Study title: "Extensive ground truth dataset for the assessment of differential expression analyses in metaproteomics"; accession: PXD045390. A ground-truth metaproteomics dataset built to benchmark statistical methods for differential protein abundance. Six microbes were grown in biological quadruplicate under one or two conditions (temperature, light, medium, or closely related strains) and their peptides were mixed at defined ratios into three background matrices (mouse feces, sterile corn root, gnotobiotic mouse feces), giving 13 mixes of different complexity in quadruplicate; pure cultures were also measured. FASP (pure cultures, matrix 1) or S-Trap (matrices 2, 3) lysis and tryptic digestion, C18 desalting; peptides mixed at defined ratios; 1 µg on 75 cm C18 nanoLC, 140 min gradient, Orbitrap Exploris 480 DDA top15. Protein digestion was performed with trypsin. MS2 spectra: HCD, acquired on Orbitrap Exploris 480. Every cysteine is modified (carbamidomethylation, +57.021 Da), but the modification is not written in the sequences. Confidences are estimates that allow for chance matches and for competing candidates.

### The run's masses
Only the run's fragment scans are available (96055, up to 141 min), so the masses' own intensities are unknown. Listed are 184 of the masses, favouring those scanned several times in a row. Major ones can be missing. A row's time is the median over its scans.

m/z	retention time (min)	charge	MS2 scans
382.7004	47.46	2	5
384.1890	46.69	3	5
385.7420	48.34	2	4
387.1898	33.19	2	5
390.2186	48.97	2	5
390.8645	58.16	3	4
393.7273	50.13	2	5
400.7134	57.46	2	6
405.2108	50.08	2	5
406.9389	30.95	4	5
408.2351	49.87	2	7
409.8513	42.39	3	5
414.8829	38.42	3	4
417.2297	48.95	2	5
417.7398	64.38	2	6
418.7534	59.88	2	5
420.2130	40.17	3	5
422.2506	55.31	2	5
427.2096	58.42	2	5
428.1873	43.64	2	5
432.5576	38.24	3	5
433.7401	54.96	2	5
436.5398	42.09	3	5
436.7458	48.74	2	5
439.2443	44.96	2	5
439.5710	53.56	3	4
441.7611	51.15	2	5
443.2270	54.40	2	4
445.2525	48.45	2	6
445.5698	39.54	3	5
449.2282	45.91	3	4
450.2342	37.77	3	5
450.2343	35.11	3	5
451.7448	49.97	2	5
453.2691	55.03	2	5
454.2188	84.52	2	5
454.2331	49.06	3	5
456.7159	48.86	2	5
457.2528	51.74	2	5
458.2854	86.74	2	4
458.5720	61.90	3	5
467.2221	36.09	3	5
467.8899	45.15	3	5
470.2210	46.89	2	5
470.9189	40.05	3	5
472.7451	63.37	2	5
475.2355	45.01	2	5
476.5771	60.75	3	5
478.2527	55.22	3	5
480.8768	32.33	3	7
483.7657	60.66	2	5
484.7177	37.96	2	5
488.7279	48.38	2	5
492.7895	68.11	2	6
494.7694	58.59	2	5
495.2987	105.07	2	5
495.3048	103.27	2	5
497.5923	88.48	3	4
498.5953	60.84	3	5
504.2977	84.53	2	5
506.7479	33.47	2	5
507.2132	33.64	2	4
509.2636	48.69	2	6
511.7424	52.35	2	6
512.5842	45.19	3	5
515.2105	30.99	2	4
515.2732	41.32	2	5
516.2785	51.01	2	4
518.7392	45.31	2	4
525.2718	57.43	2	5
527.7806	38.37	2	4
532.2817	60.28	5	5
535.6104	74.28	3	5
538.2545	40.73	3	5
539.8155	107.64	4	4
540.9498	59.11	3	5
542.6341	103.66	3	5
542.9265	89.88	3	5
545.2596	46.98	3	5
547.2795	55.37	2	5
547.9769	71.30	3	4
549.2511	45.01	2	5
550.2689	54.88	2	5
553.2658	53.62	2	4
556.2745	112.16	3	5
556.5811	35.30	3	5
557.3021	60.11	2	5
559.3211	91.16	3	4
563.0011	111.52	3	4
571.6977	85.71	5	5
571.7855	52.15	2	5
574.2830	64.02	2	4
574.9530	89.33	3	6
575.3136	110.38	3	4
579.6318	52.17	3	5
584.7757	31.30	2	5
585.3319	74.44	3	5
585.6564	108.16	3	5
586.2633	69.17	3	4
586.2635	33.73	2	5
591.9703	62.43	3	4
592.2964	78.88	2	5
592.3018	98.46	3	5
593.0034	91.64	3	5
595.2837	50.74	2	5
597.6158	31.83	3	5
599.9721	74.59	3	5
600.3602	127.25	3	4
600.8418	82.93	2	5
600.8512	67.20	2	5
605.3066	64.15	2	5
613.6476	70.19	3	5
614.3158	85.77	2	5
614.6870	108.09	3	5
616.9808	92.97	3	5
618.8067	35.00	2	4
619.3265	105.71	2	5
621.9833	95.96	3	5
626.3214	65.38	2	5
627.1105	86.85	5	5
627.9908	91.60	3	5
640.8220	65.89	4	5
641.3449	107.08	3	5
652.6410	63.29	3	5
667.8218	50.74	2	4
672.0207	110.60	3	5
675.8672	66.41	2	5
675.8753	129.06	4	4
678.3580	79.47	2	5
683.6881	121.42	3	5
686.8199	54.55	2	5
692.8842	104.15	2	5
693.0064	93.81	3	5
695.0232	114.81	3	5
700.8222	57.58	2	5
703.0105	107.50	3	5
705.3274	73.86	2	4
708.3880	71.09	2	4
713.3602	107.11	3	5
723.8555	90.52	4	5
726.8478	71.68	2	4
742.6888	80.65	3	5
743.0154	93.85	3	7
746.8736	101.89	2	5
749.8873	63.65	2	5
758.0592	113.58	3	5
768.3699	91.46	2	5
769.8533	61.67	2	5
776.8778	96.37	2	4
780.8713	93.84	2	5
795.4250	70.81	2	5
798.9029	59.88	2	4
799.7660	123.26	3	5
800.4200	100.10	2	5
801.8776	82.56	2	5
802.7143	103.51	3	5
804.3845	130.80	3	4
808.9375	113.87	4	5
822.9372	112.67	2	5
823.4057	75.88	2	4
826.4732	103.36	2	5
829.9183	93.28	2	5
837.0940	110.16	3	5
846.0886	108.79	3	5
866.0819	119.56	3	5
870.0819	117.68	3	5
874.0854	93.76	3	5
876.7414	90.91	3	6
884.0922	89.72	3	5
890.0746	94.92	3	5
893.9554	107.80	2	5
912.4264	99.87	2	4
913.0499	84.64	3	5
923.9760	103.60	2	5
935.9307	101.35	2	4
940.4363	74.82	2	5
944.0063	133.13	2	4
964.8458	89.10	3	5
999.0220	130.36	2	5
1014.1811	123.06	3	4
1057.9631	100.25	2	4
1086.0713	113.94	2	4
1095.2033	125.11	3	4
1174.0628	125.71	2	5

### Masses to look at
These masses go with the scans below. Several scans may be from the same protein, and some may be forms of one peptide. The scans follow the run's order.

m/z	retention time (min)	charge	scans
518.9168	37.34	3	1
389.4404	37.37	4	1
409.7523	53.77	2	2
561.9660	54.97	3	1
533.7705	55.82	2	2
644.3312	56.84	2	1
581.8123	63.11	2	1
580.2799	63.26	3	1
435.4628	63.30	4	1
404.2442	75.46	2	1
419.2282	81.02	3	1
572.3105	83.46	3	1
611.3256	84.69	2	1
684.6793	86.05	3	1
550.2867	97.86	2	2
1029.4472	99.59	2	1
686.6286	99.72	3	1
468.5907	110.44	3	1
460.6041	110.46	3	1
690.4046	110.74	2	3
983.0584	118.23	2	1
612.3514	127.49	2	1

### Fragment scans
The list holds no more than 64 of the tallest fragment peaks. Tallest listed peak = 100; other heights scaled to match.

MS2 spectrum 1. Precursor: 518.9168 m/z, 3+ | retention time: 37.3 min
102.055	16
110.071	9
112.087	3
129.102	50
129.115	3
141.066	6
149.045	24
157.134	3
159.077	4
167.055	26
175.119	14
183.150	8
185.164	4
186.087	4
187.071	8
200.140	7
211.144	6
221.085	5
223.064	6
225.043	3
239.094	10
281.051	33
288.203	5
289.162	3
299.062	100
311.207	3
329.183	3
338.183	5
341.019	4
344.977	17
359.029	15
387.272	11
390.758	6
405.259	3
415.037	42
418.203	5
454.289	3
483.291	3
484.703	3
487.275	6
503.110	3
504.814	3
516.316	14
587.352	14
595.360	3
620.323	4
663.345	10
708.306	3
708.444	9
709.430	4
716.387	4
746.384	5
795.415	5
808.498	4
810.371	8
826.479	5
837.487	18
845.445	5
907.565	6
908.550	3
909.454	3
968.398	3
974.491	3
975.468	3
Annotation: 175.119 y1, 288.203 y2, 387.272 y3, 516.316 y4, 587.352 y5, 845.445 y7, 620.323 y10(2+), 187.071 b2, 968.398 b8, 484.703 b8(2+), 159.077 a2, 102.055 Imm-E, 110.071 Imm-H, 112.087 Imm-R-NH3, 129.115 Imm-R
Peptide call: ADEHKEEEAEVIR (secure)
Source protein: Efflux pump membrane transporter (RL3774, Q1MCR6, Rhizobium johnstonii)

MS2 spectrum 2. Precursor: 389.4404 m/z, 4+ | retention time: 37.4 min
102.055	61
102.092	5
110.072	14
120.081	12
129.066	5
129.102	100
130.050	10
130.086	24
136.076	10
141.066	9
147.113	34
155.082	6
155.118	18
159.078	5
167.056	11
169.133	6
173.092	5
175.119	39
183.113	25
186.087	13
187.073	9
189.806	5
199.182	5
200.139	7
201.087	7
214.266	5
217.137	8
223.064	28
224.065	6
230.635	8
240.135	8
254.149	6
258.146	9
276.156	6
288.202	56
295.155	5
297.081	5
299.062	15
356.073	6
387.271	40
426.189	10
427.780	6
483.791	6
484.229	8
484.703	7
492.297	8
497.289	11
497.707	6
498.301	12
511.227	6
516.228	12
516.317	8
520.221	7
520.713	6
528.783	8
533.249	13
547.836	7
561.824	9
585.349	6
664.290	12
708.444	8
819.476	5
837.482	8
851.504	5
Same neutral mass as scan 1, at another charge and at about the same time. Recurring here: scan 1's b2, b8(2+), y1, y2, y3 and y4.
Annotation: 175.119 y1, 288.202 y2, 387.271 y3, 516.317 y4, 187.073 b2, 484.703 b8(2+), 520.221 b9(2+), 498.301 y4-H2O, 159.078 a2, 516.228 internal KEEE, 102.055 Imm-E, 110.072 Imm-H
Peptide call: ADEHKEEEAEVIR (secure)
Source protein: Efflux pump membrane transporter (RL3774, Q1MCR6, Rhizobium johnstonii)

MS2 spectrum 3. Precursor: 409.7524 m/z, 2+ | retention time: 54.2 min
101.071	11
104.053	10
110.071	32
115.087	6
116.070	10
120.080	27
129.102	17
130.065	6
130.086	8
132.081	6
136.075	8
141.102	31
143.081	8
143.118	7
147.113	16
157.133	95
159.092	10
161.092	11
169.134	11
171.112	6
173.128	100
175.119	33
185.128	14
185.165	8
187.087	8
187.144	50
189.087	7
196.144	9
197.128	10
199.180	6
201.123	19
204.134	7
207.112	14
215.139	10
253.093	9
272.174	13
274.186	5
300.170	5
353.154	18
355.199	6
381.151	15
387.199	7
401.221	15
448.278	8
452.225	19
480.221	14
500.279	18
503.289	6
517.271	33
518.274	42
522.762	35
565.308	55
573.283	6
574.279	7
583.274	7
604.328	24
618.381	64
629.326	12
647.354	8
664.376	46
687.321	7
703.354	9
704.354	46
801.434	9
Annotation: 147.113 y1, 448.278 y4, 618.381 y6, 201.123 b2, 129.102 y1-H2O, 130.086 y1-NH3, 272.174 y5-H2O(2+), 173.128 a2
Peptide call: SLGITTVK (outside chance)
Source protein: Efflux pump membrane transporter (RL3774, Q1MCR6, Rhizobium johnstonii), if the peptide is right
Likely co-fragmented peptide: ALGADHVINYR (3+, m/z 410.22): 175.119 y1, 185.128 b2, 452.225 y3, 565.308 y4, 664.376 y5, 801.434 y6

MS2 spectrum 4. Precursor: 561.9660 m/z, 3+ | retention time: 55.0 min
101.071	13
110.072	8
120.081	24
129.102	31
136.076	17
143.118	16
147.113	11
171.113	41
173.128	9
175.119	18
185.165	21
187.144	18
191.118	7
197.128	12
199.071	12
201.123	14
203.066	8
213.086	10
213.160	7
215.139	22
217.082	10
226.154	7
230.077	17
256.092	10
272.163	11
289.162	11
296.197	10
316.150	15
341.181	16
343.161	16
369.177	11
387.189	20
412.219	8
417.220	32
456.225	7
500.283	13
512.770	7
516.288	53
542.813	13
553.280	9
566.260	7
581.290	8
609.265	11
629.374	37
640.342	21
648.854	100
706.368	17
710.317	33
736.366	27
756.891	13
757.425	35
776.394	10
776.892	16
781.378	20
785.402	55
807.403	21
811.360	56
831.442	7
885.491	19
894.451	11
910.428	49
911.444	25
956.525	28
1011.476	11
Annotation: 175.119 y1, 289.162 y2, 417.220 y3, 516.288 y4, 629.374 y5, 757.425 y6, 885.491 y7, 956.525 y8, 542.813 y9(2+), 648.854 y11(2+), 706.368 y12(2+), 756.891 y13(2+), 785.402 y14(2+), 171.113 b2, 272.163 b3, 387.189 b4, 640.342 y11-NH3(2+), 776.394 y14-H2O(2+), 776.892 y14-NH3(2+), 369.177 b4-H2O, 781.378 b8-NH3, 143.118 a2, 185.165 internal LV-CO, 199.071 internal TD-H2O, 213.086 internal DP, 213.160 internal LV, 217.082 internal TD, 341.181 internal PDK, 412.219 internal PDKA, 101.071 Imm-Q
Peptide call: LGTDPDKAQQLVQNR at M+1 (secure)
Source protein: Efflux pump membrane transporter (RL3774, Q1MCR6, Rhizobium johnstonii)

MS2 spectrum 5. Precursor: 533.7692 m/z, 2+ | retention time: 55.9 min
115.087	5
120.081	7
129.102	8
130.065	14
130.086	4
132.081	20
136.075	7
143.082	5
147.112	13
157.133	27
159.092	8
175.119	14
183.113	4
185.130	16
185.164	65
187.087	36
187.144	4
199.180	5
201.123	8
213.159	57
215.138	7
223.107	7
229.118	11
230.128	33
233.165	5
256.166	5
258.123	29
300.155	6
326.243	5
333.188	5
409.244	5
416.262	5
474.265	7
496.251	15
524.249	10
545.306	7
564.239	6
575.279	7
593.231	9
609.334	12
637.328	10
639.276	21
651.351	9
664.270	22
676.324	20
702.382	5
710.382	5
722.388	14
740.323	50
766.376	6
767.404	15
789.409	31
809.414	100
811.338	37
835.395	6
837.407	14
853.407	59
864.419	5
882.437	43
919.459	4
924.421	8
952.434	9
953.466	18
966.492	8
Annotation: 147.112 y1, 409.244 y3, 651.351 y5, 722.388 y6, 809.414 y7, 258.123 b2, 129.102 y1-H2O, 130.086 y1-NH3, 230.128 a2, 136.075 Imm-Y, 159.092 Imm-W
Peptide call: AWSANQYVK (secure)
Source protein: Trans-aconitate 2-methyltransferase (tam, Q1MJP7, Rhizobium johnstonii)
Likely co-fragmented peptide: LADGTIYTGR (2+, m/z 533.78): 175.119 y1, 185.130 b2, 300.155 b3, 333.188 y3, 496.251 y4, 609.334 y5, 710.382 y6, 767.404 y7, 953.466 y9

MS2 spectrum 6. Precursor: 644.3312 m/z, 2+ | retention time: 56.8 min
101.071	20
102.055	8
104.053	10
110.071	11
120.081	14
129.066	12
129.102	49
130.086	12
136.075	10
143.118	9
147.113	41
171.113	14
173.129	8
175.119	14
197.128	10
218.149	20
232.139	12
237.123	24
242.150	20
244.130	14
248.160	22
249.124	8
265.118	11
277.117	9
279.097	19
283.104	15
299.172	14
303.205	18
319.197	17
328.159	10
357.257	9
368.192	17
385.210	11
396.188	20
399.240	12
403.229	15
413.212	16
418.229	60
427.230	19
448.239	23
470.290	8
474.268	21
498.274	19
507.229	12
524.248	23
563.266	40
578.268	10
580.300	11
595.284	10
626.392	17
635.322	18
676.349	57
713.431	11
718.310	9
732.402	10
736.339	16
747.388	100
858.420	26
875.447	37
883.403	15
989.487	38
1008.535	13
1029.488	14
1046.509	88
Annotation: 147.113 y1, 248.160 y2, 319.197 y3, 448.239 y4, 563.266 y5, 676.349 y6, 747.388 y7, 875.447 y8, 989.487 y9, 1046.509 y10, 580.300 y11(2+), 129.066 b2, 242.150 b3, 299.172 b4, 413.212 b5, 129.102 y1-H2O, 130.086 y1-NH3, 858.420 y8-NH3, 1029.488 y10-NH3, 396.188 b5-NH3, 524.248 b6-NH3, 595.284 b7-NH3, 101.071 a2, 635.322 precursor-H2O(2+), 143.118 internal GL-CO, 171.113 internal GL, 427.230 internal NQAL, 102.055 Imm-E
Peptide call: AGLGNQALDEATK (secure)
Source protein: Efflux pump membrane transporter (RL3774, Q1MCR6, Rhizobium johnstonii)

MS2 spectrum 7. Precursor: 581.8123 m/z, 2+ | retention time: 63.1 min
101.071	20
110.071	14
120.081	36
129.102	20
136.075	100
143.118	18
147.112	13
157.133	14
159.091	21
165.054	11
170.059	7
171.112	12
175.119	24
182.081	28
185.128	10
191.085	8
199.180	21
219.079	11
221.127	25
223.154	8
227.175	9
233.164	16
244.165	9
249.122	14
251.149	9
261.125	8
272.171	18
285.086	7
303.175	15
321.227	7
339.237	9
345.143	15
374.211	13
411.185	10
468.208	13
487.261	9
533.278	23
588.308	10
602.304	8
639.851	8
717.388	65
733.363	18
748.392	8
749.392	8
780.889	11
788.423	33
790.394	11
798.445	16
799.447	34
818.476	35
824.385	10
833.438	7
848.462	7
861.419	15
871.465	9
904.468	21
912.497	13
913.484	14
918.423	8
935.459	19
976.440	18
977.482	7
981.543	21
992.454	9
Annotation: 182.081 y1, 345.143 y2, 824.385 y7, 339.237 b3, 818.476 b8, 981.543 b9, 321.227 b3-H2O, 136.075 Imm-Y
Peptide call: KPLPPPSTYY (uncertain)
Source protein: Trans-aconitate 2-methyltransferase (tam, Q1MJP7, Rhizobium johnstonii), if the peptide is right

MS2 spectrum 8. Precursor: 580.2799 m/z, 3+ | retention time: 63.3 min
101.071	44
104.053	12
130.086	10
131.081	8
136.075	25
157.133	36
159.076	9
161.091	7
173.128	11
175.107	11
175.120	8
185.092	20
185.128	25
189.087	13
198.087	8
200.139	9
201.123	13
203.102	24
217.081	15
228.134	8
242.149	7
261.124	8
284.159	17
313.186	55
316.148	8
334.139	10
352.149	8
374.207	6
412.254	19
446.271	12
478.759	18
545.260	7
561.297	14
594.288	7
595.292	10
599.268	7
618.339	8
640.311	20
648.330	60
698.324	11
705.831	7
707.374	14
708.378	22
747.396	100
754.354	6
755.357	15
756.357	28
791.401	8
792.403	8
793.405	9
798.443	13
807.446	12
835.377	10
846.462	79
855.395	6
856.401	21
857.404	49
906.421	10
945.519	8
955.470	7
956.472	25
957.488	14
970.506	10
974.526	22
Annotation: 175.120 y1, 698.324 y6, 835.377 y7, 906.421 y8, 640.311 y11(2+), 705.831 y12(2+), 159.076 b2, 198.087 b3-H2O, 131.081 a2, 104.053 Imm-M, 136.075 Imm-Y
Peptide call: GTGLMPYLAHAGEEHR (probable)
Source protein: Trans-aconitate 2-methyltransferase (tam, Q1MJP7, Rhizobium johnstonii)
Likely co-fragmented peptide: ALQVVSDTVAR (2+, m/z 579.83): 185.128 b2, 313.186 b3, 412.254 b4, 446.271 y4, 561.297 y5, 648.330 y6, 747.396 y7, 846.462 y8, 974.526 y9

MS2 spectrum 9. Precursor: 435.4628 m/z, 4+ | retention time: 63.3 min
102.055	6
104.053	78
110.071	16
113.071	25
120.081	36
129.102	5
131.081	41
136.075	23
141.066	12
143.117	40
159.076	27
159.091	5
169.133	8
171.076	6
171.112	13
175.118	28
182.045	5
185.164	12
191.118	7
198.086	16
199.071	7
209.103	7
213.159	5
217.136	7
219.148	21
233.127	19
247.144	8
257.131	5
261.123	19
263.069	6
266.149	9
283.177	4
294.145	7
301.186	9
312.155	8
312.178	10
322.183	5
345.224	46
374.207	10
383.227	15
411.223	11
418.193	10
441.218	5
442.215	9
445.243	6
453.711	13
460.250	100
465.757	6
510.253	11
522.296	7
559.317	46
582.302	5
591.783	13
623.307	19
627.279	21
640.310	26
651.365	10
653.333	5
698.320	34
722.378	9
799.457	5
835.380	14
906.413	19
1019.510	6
Same neutral mass as scan 8, in a different charge state and at about the same time. The peaks in common include that scan's b2, y1, y6, y7, y8 and y11(2+).
Annotation: 175.118 y1, 312.178 y2, 441.218 y3, 627.279 y5, 698.320 y6, 835.380 y7, 418.193 y7(2+), 906.413 y8, 453.711 y8(2+), 510.253 y9(2+), 591.783 y10(2+), 640.310 y11(2+), 159.076 b2, 141.066 b2-H2O, 198.086 b3-H2O, 442.215 b5-H2O, 131.081 a2, 143.117 internal GL-CO, 171.112 internal GL, 209.103 internal AH, 233.127 internal PY-CO, 261.123 internal PY, 374.207 internal PYL, 445.243 internal PYLA, 582.302 internal PYLAH, 102.055 Imm-E, 104.053 Imm-M, 110.071 Imm-H, 136.075 Imm-Y
Peptide call: GTGLMPYLAHAGEEHR (secure)
Source protein: Trans-aconitate 2-methyltransferase (tam, Q1MJP7, Rhizobium johnstonii)

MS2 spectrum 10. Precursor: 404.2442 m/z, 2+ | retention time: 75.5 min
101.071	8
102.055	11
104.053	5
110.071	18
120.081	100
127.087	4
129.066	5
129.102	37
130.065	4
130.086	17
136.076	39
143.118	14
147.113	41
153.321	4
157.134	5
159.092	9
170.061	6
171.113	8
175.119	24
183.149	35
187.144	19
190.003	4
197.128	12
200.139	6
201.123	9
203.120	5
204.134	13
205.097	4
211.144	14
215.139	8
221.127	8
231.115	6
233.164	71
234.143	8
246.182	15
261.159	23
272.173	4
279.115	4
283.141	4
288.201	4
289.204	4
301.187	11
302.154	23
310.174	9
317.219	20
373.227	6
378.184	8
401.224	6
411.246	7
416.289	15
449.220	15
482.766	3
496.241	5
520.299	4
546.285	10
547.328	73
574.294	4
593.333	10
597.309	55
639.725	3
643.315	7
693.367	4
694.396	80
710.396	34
Annotation: 147.113 y1, 246.182 y2, 317.219 y3, 416.289 y4, 547.328 y5, 694.396 y6, 261.159 b2, 129.102 y1-H2O, 130.086 y1-NH3, 233.164 a2, 143.118 internal VA-CO, 171.113 internal VA, 203.120 internal MV-CO, 231.115 internal MV, 279.115 internal FM, 302.154 internal MVA, 378.184 internal FMV, 401.224 internal MVAV, 449.220 internal FMVA, 104.053 Imm-M, 120.081 Imm-F
Peptide call: IFMVAVK (secure)
Source protein: Trans-aconitate 2-methyltransferase (tam, Q1MJP7, Rhizobium johnstonii)

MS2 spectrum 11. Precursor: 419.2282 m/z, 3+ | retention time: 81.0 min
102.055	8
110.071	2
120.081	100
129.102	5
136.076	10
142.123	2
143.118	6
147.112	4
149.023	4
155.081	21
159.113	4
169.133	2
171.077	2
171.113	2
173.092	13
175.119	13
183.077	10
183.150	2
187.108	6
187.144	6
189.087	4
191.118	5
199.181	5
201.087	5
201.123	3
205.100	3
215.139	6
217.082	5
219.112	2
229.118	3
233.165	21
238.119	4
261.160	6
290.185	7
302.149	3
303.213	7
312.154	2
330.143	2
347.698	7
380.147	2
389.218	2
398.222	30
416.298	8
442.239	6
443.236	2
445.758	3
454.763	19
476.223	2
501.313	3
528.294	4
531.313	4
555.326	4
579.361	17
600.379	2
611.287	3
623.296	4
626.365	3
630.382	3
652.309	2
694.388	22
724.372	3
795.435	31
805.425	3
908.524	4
Annotation: 175.119 y1, 303.213 y2, 416.298 y3, 579.361 y4, 290.185 y4(2+), 694.388 y5, 347.698 y5(2+), 795.435 y6, 398.222 y6(2+), 908.524 y7, 454.763 y7(2+), 528.294 y8(2+), 201.087 b2, 389.218 y6-H2O(2+), 445.758 y7-H2O(2+), 183.077 b2-H2O, 330.143 b3-H2O, 102.055 a1, 173.092 a2, 187.144 internal LT-CO, 189.087 internal TD-CO, 191.118 internal AF-CO, 215.139 internal LT, 217.082 internal TD, 219.112 internal AF, 233.165 internal FL-CO, 261.160 internal FL, 380.147 internal TDY, 120.081 Imm-F, 136.076 Imm-Y
Peptide call: EAFLTDYLKR (secure)
Source protein: Trans-aconitate 2-methyltransferase (tam, Q1MJP7, Rhizobium johnstonii)

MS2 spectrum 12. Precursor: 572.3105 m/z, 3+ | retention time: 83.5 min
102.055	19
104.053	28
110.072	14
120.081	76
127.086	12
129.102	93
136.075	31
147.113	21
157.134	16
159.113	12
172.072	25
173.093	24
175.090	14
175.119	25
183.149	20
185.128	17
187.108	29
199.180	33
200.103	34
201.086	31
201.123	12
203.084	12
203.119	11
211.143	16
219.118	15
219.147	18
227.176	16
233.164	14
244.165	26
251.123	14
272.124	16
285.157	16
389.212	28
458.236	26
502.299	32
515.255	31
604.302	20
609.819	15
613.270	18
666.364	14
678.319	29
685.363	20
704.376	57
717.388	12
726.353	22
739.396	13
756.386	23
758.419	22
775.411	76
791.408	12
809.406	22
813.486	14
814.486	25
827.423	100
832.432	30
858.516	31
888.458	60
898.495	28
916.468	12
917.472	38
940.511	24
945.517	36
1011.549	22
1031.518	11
Annotation: 147.113 y1, 389.212 y3, 502.299 y4, 704.376 y6, 775.411 y7, 756.386 b8, 827.423 b9, 940.511 b10, 1011.549 b11, 129.102 y1-H2O, 809.406 b9-H2O, 104.053 Imm-M
Peptide call: KTPDLSGGAIAMALNQK (probable)
Source protein: Efflux pump membrane transporter (RL3774, Q1MCR6, Rhizobium johnstonii)

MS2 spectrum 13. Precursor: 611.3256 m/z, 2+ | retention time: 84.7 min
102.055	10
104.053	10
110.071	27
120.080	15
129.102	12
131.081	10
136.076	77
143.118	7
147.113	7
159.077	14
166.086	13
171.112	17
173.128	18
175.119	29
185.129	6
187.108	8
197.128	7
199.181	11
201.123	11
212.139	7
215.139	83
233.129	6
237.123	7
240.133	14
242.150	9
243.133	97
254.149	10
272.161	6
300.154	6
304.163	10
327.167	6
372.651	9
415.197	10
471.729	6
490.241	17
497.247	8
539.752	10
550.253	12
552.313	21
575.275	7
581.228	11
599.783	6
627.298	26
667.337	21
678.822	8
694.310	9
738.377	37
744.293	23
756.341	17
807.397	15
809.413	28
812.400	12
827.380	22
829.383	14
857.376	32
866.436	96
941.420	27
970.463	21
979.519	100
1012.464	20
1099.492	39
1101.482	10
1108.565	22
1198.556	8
Annotation: 175.119 y1, 552.313 y4, 667.337 y5, 738.377 y6, 809.413 y7, 866.436 y8, 979.519 y9, 1108.565 y10, 243.133 b2, 215.139 a2, 143.118 internal LG-CO, 171.112 internal LG, 242.150 internal LGA, 300.154 internal ELG, 102.055 Imm-E, 136.076 Imm-Y
Peptide call: IELGAADYTLR (secure)
Source protein: Efflux pump membrane transporter (RL3774, Q1MCR6, Rhizobium johnstonii)
Likely co-fragmented peptide: YPSGHSDILLGTVSANAEHWER (4+, m/z 610.55): 304.163 y2, 490.241 y3, 627.298 y4, 744.293 b7, 756.341 y5, 827.380 y6, 857.376 b8, 941.420 y7, 970.463 b9, 1012.464 y8, 1099.492 y9, 1198.556 y10

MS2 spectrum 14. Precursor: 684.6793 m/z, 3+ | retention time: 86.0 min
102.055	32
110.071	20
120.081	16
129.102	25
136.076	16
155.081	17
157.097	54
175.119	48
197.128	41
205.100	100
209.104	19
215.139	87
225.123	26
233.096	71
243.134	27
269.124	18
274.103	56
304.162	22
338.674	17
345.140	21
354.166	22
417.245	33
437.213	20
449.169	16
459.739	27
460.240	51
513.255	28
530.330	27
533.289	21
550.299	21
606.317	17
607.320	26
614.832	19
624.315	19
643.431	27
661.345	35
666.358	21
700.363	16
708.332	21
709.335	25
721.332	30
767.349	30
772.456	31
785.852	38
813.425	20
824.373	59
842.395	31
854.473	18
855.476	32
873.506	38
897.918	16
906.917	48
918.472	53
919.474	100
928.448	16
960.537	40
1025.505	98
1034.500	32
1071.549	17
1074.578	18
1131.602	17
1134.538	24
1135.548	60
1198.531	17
Annotation: 175.119 y1, 304.162 y2, 417.245 y3, 530.330 y4, 772.456 y6, 873.506 y7, 960.537 y8, 1074.578 y9, 1131.602 y10, 614.832 y11(2+), 209.104 b2, 437.213 b4, 550.299 b5, 607.320 b6, 767.349 b7, 824.373 b8, 606.317 y11-NH3(2+), 269.124 internal PGN, 102.055 Imm-E, 110.071 Imm-H
Peptide call: HAIDLGCGPGNSTELIIER (secure)
Source protein: Trans-aconitate 2-methyltransferase (tam, Q1MJP7, Rhizobium johnstonii)

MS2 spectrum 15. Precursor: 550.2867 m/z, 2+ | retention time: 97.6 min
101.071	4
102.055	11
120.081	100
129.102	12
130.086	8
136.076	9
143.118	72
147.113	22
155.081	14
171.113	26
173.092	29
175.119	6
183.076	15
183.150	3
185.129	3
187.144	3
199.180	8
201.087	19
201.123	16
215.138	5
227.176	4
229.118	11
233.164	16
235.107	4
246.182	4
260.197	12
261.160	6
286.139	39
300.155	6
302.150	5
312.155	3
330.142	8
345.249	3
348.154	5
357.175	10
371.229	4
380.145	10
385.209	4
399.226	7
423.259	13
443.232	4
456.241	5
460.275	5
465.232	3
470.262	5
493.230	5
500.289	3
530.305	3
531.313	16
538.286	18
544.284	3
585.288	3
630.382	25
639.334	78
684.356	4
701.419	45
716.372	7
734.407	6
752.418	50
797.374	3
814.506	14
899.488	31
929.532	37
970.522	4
Relative to scan 11, the neutral mass is about 156.10 Da lighter. Recurring here: that scan's b2. Shifted by that mass: scan 11's y2 to 147.113 (y1 here), y3 to 260.197 (y2 here), y4 to 423.259 (y3 here), y5 to 538.286 (y4 here), y6 to 639.334 (y5 here).
Annotation: 147.113 y1, 260.197 y2, 423.259 y3, 538.286 y4, 639.334 y5, 752.418 y6, 899.488 y7, 970.522 y8, 201.087 b2, 348.154 b3, 129.102 y1-H2O, 130.086 y1-NH3, 734.407 y6-H2O, 183.076 b2-H2O, 330.142 b3-H2O, 443.232 b4-H2O, 102.055 a1, 173.092 a2, 187.144 internal LT-CO, 215.138 internal LT, 233.164 internal FL-CO, 261.160 internal FL, 380.145 internal TDY, 493.230 internal LTDY, 120.081 Imm-F, 136.076 Imm-Y
Peptide call: EAFLTDYLK (secure)
Source protein: Trans-aconitate 2-methyltransferase (tam, Q1MJP7, Rhizobium johnstonii)

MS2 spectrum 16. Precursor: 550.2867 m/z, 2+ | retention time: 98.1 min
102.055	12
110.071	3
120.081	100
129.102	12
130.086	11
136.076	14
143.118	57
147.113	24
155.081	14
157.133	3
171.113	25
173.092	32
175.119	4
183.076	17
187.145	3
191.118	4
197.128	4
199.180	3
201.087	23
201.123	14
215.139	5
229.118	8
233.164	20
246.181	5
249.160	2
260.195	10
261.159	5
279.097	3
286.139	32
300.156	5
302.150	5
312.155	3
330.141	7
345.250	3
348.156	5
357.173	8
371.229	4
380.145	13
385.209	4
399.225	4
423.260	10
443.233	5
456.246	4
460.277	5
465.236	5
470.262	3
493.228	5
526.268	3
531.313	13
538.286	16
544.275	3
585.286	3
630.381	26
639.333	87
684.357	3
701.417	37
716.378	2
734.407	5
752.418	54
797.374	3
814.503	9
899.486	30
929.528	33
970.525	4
Same precursor as scan 15 and at about the same time. Shared peaks include scan 15's y1, y2, y3, y4, y5, y6, y7 and y8.
Annotation: 147.113 y1, 260.195 y2, 423.260 y3, 538.286 y4, 639.333 y5, 752.418 y6, 899.486 y7, 970.525 y8, 201.087 b2, 348.156 b3, 129.102 y1-H2O, 130.086 y1-NH3, 734.407 y6-H2O, 183.076 b2-H2O, 330.141 b3-H2O, 443.233 b4-H2O, 544.275 b5-H2O, 102.055 a1, 173.092 a2, 187.145 internal LT-CO, 197.128 internal LT-H2O, 215.139 internal LT, 233.164 internal FL-CO, 261.159 internal FL, 279.097 internal DY, 380.145 internal TDY, 493.228 internal LTDY, 120.081 Imm-F, 136.076 Imm-Y
Peptide call: EAFLTDYLK (secure)
Source protein: Trans-aconitate 2-methyltransferase (tam, Q1MJP7, Rhizobium johnstonii)

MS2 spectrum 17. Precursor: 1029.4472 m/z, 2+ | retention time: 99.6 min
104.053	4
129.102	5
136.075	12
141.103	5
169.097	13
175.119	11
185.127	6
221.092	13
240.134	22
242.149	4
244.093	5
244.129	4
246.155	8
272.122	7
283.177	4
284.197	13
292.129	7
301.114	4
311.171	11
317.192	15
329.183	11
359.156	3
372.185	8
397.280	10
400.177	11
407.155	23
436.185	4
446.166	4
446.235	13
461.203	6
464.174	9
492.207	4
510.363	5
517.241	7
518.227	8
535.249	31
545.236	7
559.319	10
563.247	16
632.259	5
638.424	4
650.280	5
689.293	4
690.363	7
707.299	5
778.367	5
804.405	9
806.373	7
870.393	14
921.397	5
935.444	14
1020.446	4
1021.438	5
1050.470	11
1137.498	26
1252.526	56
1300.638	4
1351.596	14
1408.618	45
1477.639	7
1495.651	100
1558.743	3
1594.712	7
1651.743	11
Annotation: 175.119 y1, 246.155 y2, 317.192 y3, 446.235 y4, 559.319 y5, 690.363 y6, 804.405 y7, 935.444 y8, 1050.470 y9, 1137.498 y10, 1252.526 y11, 1351.596 y12, 1408.618 y13, 1495.651 y14, 1594.712 y15, 1651.743 y16, 221.092 b2, 292.129 b3, 407.155 b4, 464.174 b5, 563.247 b6, 650.280 b7, 707.299 b8, 806.373 b9, 921.397 b10, 1477.639 y14-H2O, 446.166 b5-H2O, 545.236 b6-H2O, 689.293 b8-H2O, 436.185 a5, 535.249 a6, 778.367 a9, 1020.446 precursor-H2O(2+), 244.093 internal GAD, 244.129 internal GVS, 272.122 internal DGV, 301.114 internal GADG, 359.156 internal DGVS, 104.053 Imm-M, 136.075 Imm-Y
Peptide call: YGADGVSGVDSDMNMLEAAR (secure)
Source protein: Trans-aconitate 2-methyltransferase (tam, Q1MJP7, Rhizobium johnstonii)

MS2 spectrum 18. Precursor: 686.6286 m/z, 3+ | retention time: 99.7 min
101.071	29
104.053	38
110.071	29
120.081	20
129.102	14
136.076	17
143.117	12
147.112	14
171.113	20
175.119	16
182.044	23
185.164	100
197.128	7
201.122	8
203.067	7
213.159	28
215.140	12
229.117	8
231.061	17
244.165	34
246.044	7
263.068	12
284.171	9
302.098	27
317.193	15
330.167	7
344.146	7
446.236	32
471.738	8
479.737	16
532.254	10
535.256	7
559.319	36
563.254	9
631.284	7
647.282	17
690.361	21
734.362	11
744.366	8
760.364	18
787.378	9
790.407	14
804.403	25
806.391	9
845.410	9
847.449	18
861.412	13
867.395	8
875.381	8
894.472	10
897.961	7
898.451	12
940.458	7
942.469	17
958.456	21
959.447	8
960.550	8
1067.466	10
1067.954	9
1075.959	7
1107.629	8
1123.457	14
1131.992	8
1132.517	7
Same neutral mass as scan 17, at another charge and at about the same time. The peaks in common include scan 17's y1, y3, y4, y5, y6 and y7.
Annotation: 175.119 y1, 317.193 y3, 446.236 y4, 559.319 y5, 690.361 y6, 804.403 y7, 1123.457 b12, 787.378 y7-NH3, 875.381 y17-NH3(2+), 104.053 Imm-M, 136.076 Imm-Y
Peptide call: YGADGVSGVDSDMNMLEAAR (probable)
Source protein: Trans-aconitate 2-methyltransferase (tam, Q1MJP7, Rhizobium johnstonii)
Likely co-fragmented peptide: VLDDAVGIDHGFMTTIHSYTGDQPTLDTM[Oxidation]HK (5+, m/z 687.12): 147.112 y1, 213.159 b2, 284.171 y2, 532.254 y4, 647.282 y5, 760.364 y6, 861.412 y7, 898.451 b9

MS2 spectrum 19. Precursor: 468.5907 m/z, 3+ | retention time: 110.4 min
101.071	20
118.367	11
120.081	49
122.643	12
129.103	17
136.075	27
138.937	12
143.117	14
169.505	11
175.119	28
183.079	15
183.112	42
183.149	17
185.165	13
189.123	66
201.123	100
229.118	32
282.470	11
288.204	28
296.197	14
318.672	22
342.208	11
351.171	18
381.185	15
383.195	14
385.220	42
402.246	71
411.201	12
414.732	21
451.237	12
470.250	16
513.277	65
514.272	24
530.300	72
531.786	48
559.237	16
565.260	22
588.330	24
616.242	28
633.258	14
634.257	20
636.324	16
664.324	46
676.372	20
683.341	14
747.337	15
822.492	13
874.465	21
Annotation: no assignments
Peptide call: unassigned

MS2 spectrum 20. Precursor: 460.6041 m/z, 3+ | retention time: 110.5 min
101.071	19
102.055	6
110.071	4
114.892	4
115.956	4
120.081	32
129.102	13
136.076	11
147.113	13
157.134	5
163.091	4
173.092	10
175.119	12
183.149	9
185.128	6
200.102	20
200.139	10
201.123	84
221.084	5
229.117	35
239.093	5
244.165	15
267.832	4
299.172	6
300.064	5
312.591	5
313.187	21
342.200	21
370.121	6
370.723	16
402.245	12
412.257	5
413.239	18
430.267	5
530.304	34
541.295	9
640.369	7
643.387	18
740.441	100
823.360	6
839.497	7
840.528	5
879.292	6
Annotation: 175.119 y1, 402.245 y3, 530.304 y4, 643.387 y5, 740.441 y6, 370.723 y6(2+), 229.117 b2, 342.200 b3, 413.239 b4, 541.295 b5, 640.369 b6, 201.123 a2, 157.134 internal LA-CO, 185.128 internal LA, 200.102 internal AQ, 299.172 internal AQV, 313.187 internal LAQ, 412.257 internal LAQV, 101.071 Imm-Q
Peptide call: DLLAQVPLQNIR (uncertain); DLLAQVPLQNLR (uncertain)
These differ only by I and L, which have the same mass.
Source protein: Trans-aconitate 2-methyltransferase (tam, Q1MJP7, Rhizobium johnstonii)

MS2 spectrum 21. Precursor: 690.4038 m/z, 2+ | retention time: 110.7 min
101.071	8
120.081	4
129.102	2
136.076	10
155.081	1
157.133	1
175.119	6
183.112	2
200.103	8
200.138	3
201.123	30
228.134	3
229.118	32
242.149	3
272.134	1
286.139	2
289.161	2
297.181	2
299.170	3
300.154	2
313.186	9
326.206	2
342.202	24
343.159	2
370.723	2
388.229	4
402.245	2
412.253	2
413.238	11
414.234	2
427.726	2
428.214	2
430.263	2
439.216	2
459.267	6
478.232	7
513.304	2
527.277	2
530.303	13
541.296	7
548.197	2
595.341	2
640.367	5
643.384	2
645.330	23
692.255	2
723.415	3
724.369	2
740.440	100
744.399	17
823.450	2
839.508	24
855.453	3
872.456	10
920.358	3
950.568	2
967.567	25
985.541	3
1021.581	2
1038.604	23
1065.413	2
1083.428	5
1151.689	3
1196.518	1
Annotation: 175.119 y1, 402.245 y3, 530.303 y4, 643.384 y5, 740.440 y6, 370.723 y6(2+), 839.508 y7, 967.567 y8, 1038.604 y9, 1151.689 y10, 229.118 b2, 342.202 b3, 413.238 b4, 541.296 b5, 640.367 b6, 723.415 y6-NH3, 1021.581 y9-NH3, 201.123 a2, 513.304 a5, 200.103 internal AQ, 200.138 internal QV-CO, 228.134 internal QV, 242.149 internal LQ, 299.170 internal AQV, 313.186 internal LAQ, 412.253 internal LAQV, 101.071 Imm-Q
Peptide call: DLLAQVPLQNIR (uncertain); DLLAQVPLQNLR (uncertain)
These differ only by I and L, which have the same mass.
Source protein: Trans-aconitate 2-methyltransferase (tam, Q1MJP7, Rhizobium johnstonii)
Likely co-fragmented peptide: DIGSGPYDDYLQVDAAVNR (3+, m/z 689.99): 286.139 b3, 289.161 y2, 388.229 y3, 459.267 y4, 645.330 y6, 744.399 y7, 872.456 y8, 920.358 b9, 985.541 y9, 1083.428 b10

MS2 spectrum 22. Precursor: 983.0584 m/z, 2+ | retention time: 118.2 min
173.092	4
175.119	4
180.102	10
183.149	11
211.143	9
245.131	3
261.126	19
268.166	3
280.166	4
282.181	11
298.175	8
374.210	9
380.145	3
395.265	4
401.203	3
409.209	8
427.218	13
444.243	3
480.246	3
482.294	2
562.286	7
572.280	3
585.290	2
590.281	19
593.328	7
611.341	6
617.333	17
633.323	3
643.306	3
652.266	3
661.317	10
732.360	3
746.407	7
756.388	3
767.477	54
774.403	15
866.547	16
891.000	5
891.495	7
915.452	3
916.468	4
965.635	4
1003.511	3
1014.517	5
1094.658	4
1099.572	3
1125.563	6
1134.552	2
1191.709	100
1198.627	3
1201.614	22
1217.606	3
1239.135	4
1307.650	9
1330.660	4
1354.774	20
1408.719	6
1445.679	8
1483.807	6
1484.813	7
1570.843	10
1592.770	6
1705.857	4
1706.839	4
Annotation: 175.119 y1, 767.477 y7, 866.547 y8, 1094.658 y10, 1191.709 y11, 1354.774 y12, 1483.807 y13, 1570.843 y14, 891.000 y16(2+), 282.181 b3, 395.265 b4, 482.294 b5, 611.341 b6, 774.403 b7, 1099.572 b10, 1198.627 b11, 593.328 b6-H2O, 756.388 b7-H2O, 746.407 a7, 183.149 internal LP-CO, 211.143 internal LP, 280.166 internal PIS-H2O, 298.175 internal PIS, 380.145 internal SEY, 427.218 internal PISE, 590.281 internal PISEY, 891.495 y16(2+) iso1, 1484.813 y13 iso1
Peptide call: ALPISEYPEVVPPSIVVR (secure)
Source protein: Efflux pump membrane transporter (RL3774, Q1MCR6, Rhizobium johnstonii)
Likely co-fragmented peptide: IM[Oxidation]LFDEPTSALDPEMIK (2+, m/z 983.48): 261.126 b2, 374.210 b3, 617.333 y5, 732.360 y6, 1003.511 y9, 1201.614 y11, 1330.660 y12, 1445.679 y13

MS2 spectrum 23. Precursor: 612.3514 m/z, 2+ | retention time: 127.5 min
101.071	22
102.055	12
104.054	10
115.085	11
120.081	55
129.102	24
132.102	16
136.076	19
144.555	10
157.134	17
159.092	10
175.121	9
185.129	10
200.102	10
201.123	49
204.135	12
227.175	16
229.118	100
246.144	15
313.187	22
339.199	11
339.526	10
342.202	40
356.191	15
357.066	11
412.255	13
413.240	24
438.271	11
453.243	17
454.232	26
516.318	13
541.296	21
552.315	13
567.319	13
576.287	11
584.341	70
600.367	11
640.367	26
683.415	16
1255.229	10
Annotation: 132.102 y1, 246.144 y2, 584.341 y5, 683.415 y6, 229.118 b2, 342.202 b3, 413.240 b4, 541.296 b5, 640.367 b6, 356.191 y3-H2O, 567.319 y5-NH3, 201.123 a2, 157.134 internal LA-CO, 185.129 internal LA, 200.102 internal AQ, 227.175 internal LL, 313.187 internal LAQ, 412.255 internal LAQV, 438.271 internal QVPL, 453.243 internal PLQN, 101.071 Imm-Q
Peptide call: DLLAQVPLQNI (uncertain); DLLAQVPLQNL (uncertain)
These differ only by I and L, which have the same mass.
Source protein: Trans-aconitate 2-methyltransferase (tam, Q1MJP7, Rhizobium johnstonii)

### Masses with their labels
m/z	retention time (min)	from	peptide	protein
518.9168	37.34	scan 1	ADEHKEEEAEVIR	Efflux pump membrane transporter (Q1MCR6)
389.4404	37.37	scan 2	ADEHKEEEAEVIR	Efflux pump membrane transporter (Q1MCR6)
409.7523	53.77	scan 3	SLGITTVK (only a guess)	Efflux pump membrane transporter (Q1MCR6), if the peptide is right
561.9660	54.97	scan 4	LGTDPDKAQQLVQNR at M+1	Efflux pump membrane transporter (Q1MCR6)
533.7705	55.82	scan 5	AWSANQYVK	tam
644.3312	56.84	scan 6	AGLGNQALDEATK	Efflux pump membrane transporter (Q1MCR6)
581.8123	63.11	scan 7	KPLPPPSTYY (only a guess)	tam, if the peptide is right
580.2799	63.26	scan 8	GTGLMPYLAHAGEEHR	tam
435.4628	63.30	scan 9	GTGLMPYLAHAGEEHR	tam
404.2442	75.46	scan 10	IFMVAVK	tam
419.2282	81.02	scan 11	EAFLTDYLKR	tam
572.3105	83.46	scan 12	KTPDLSGGAIAMALNQK	Efflux pump membrane transporter (Q1MCR6)
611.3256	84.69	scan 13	IELGAADYTLR	Efflux pump membrane transporter (Q1MCR6)
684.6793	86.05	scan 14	HAIDLGCGPGNSTELIIER	tam
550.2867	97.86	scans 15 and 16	EAFLTDYLK	tam
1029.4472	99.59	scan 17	YGADGVSGVDSDMNMLEAAR	tam
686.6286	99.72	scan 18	YGADGVSGVDSDMNMLEAAR	tam
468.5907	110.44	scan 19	unknown	-
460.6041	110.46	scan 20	DLLAQVPLQNIR (I or L uncertain)	tam
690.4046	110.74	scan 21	DLLAQVPLQNIR (I or L uncertain)	tam
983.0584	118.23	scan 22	ALPISEYPEVVPPSIVVR	Efflux pump membrane transporter (Q1MCR6)
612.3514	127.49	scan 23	DLLAQVPLQNI (I or L uncertain)	tam

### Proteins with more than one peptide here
- Scans 1, 2, 4, 6, 12, 13 and 22: 6 peptides of Efflux pump membrane transporter (RL3774, Q1MCR6, Rhizobium johnstonii). These scans cover residues 31-48, 98-112, 271-281, 646-662, 696-708 and 1050-1062 of its 1066 residues. Scan 3 may belong here too.
- Scans 5, 8, 9, 10, 11, 14, 15, 16, 17, 18, 20, 21 and 23: 9 peptides of Trans-aconitate 2-methyltransferase (tam, Q1MJP7, Rhizobium johnstonii). These scans cover residues 5-13, 24-74, 207-232 and 252-258 of its 259 residues. Scan 7 may belong here too.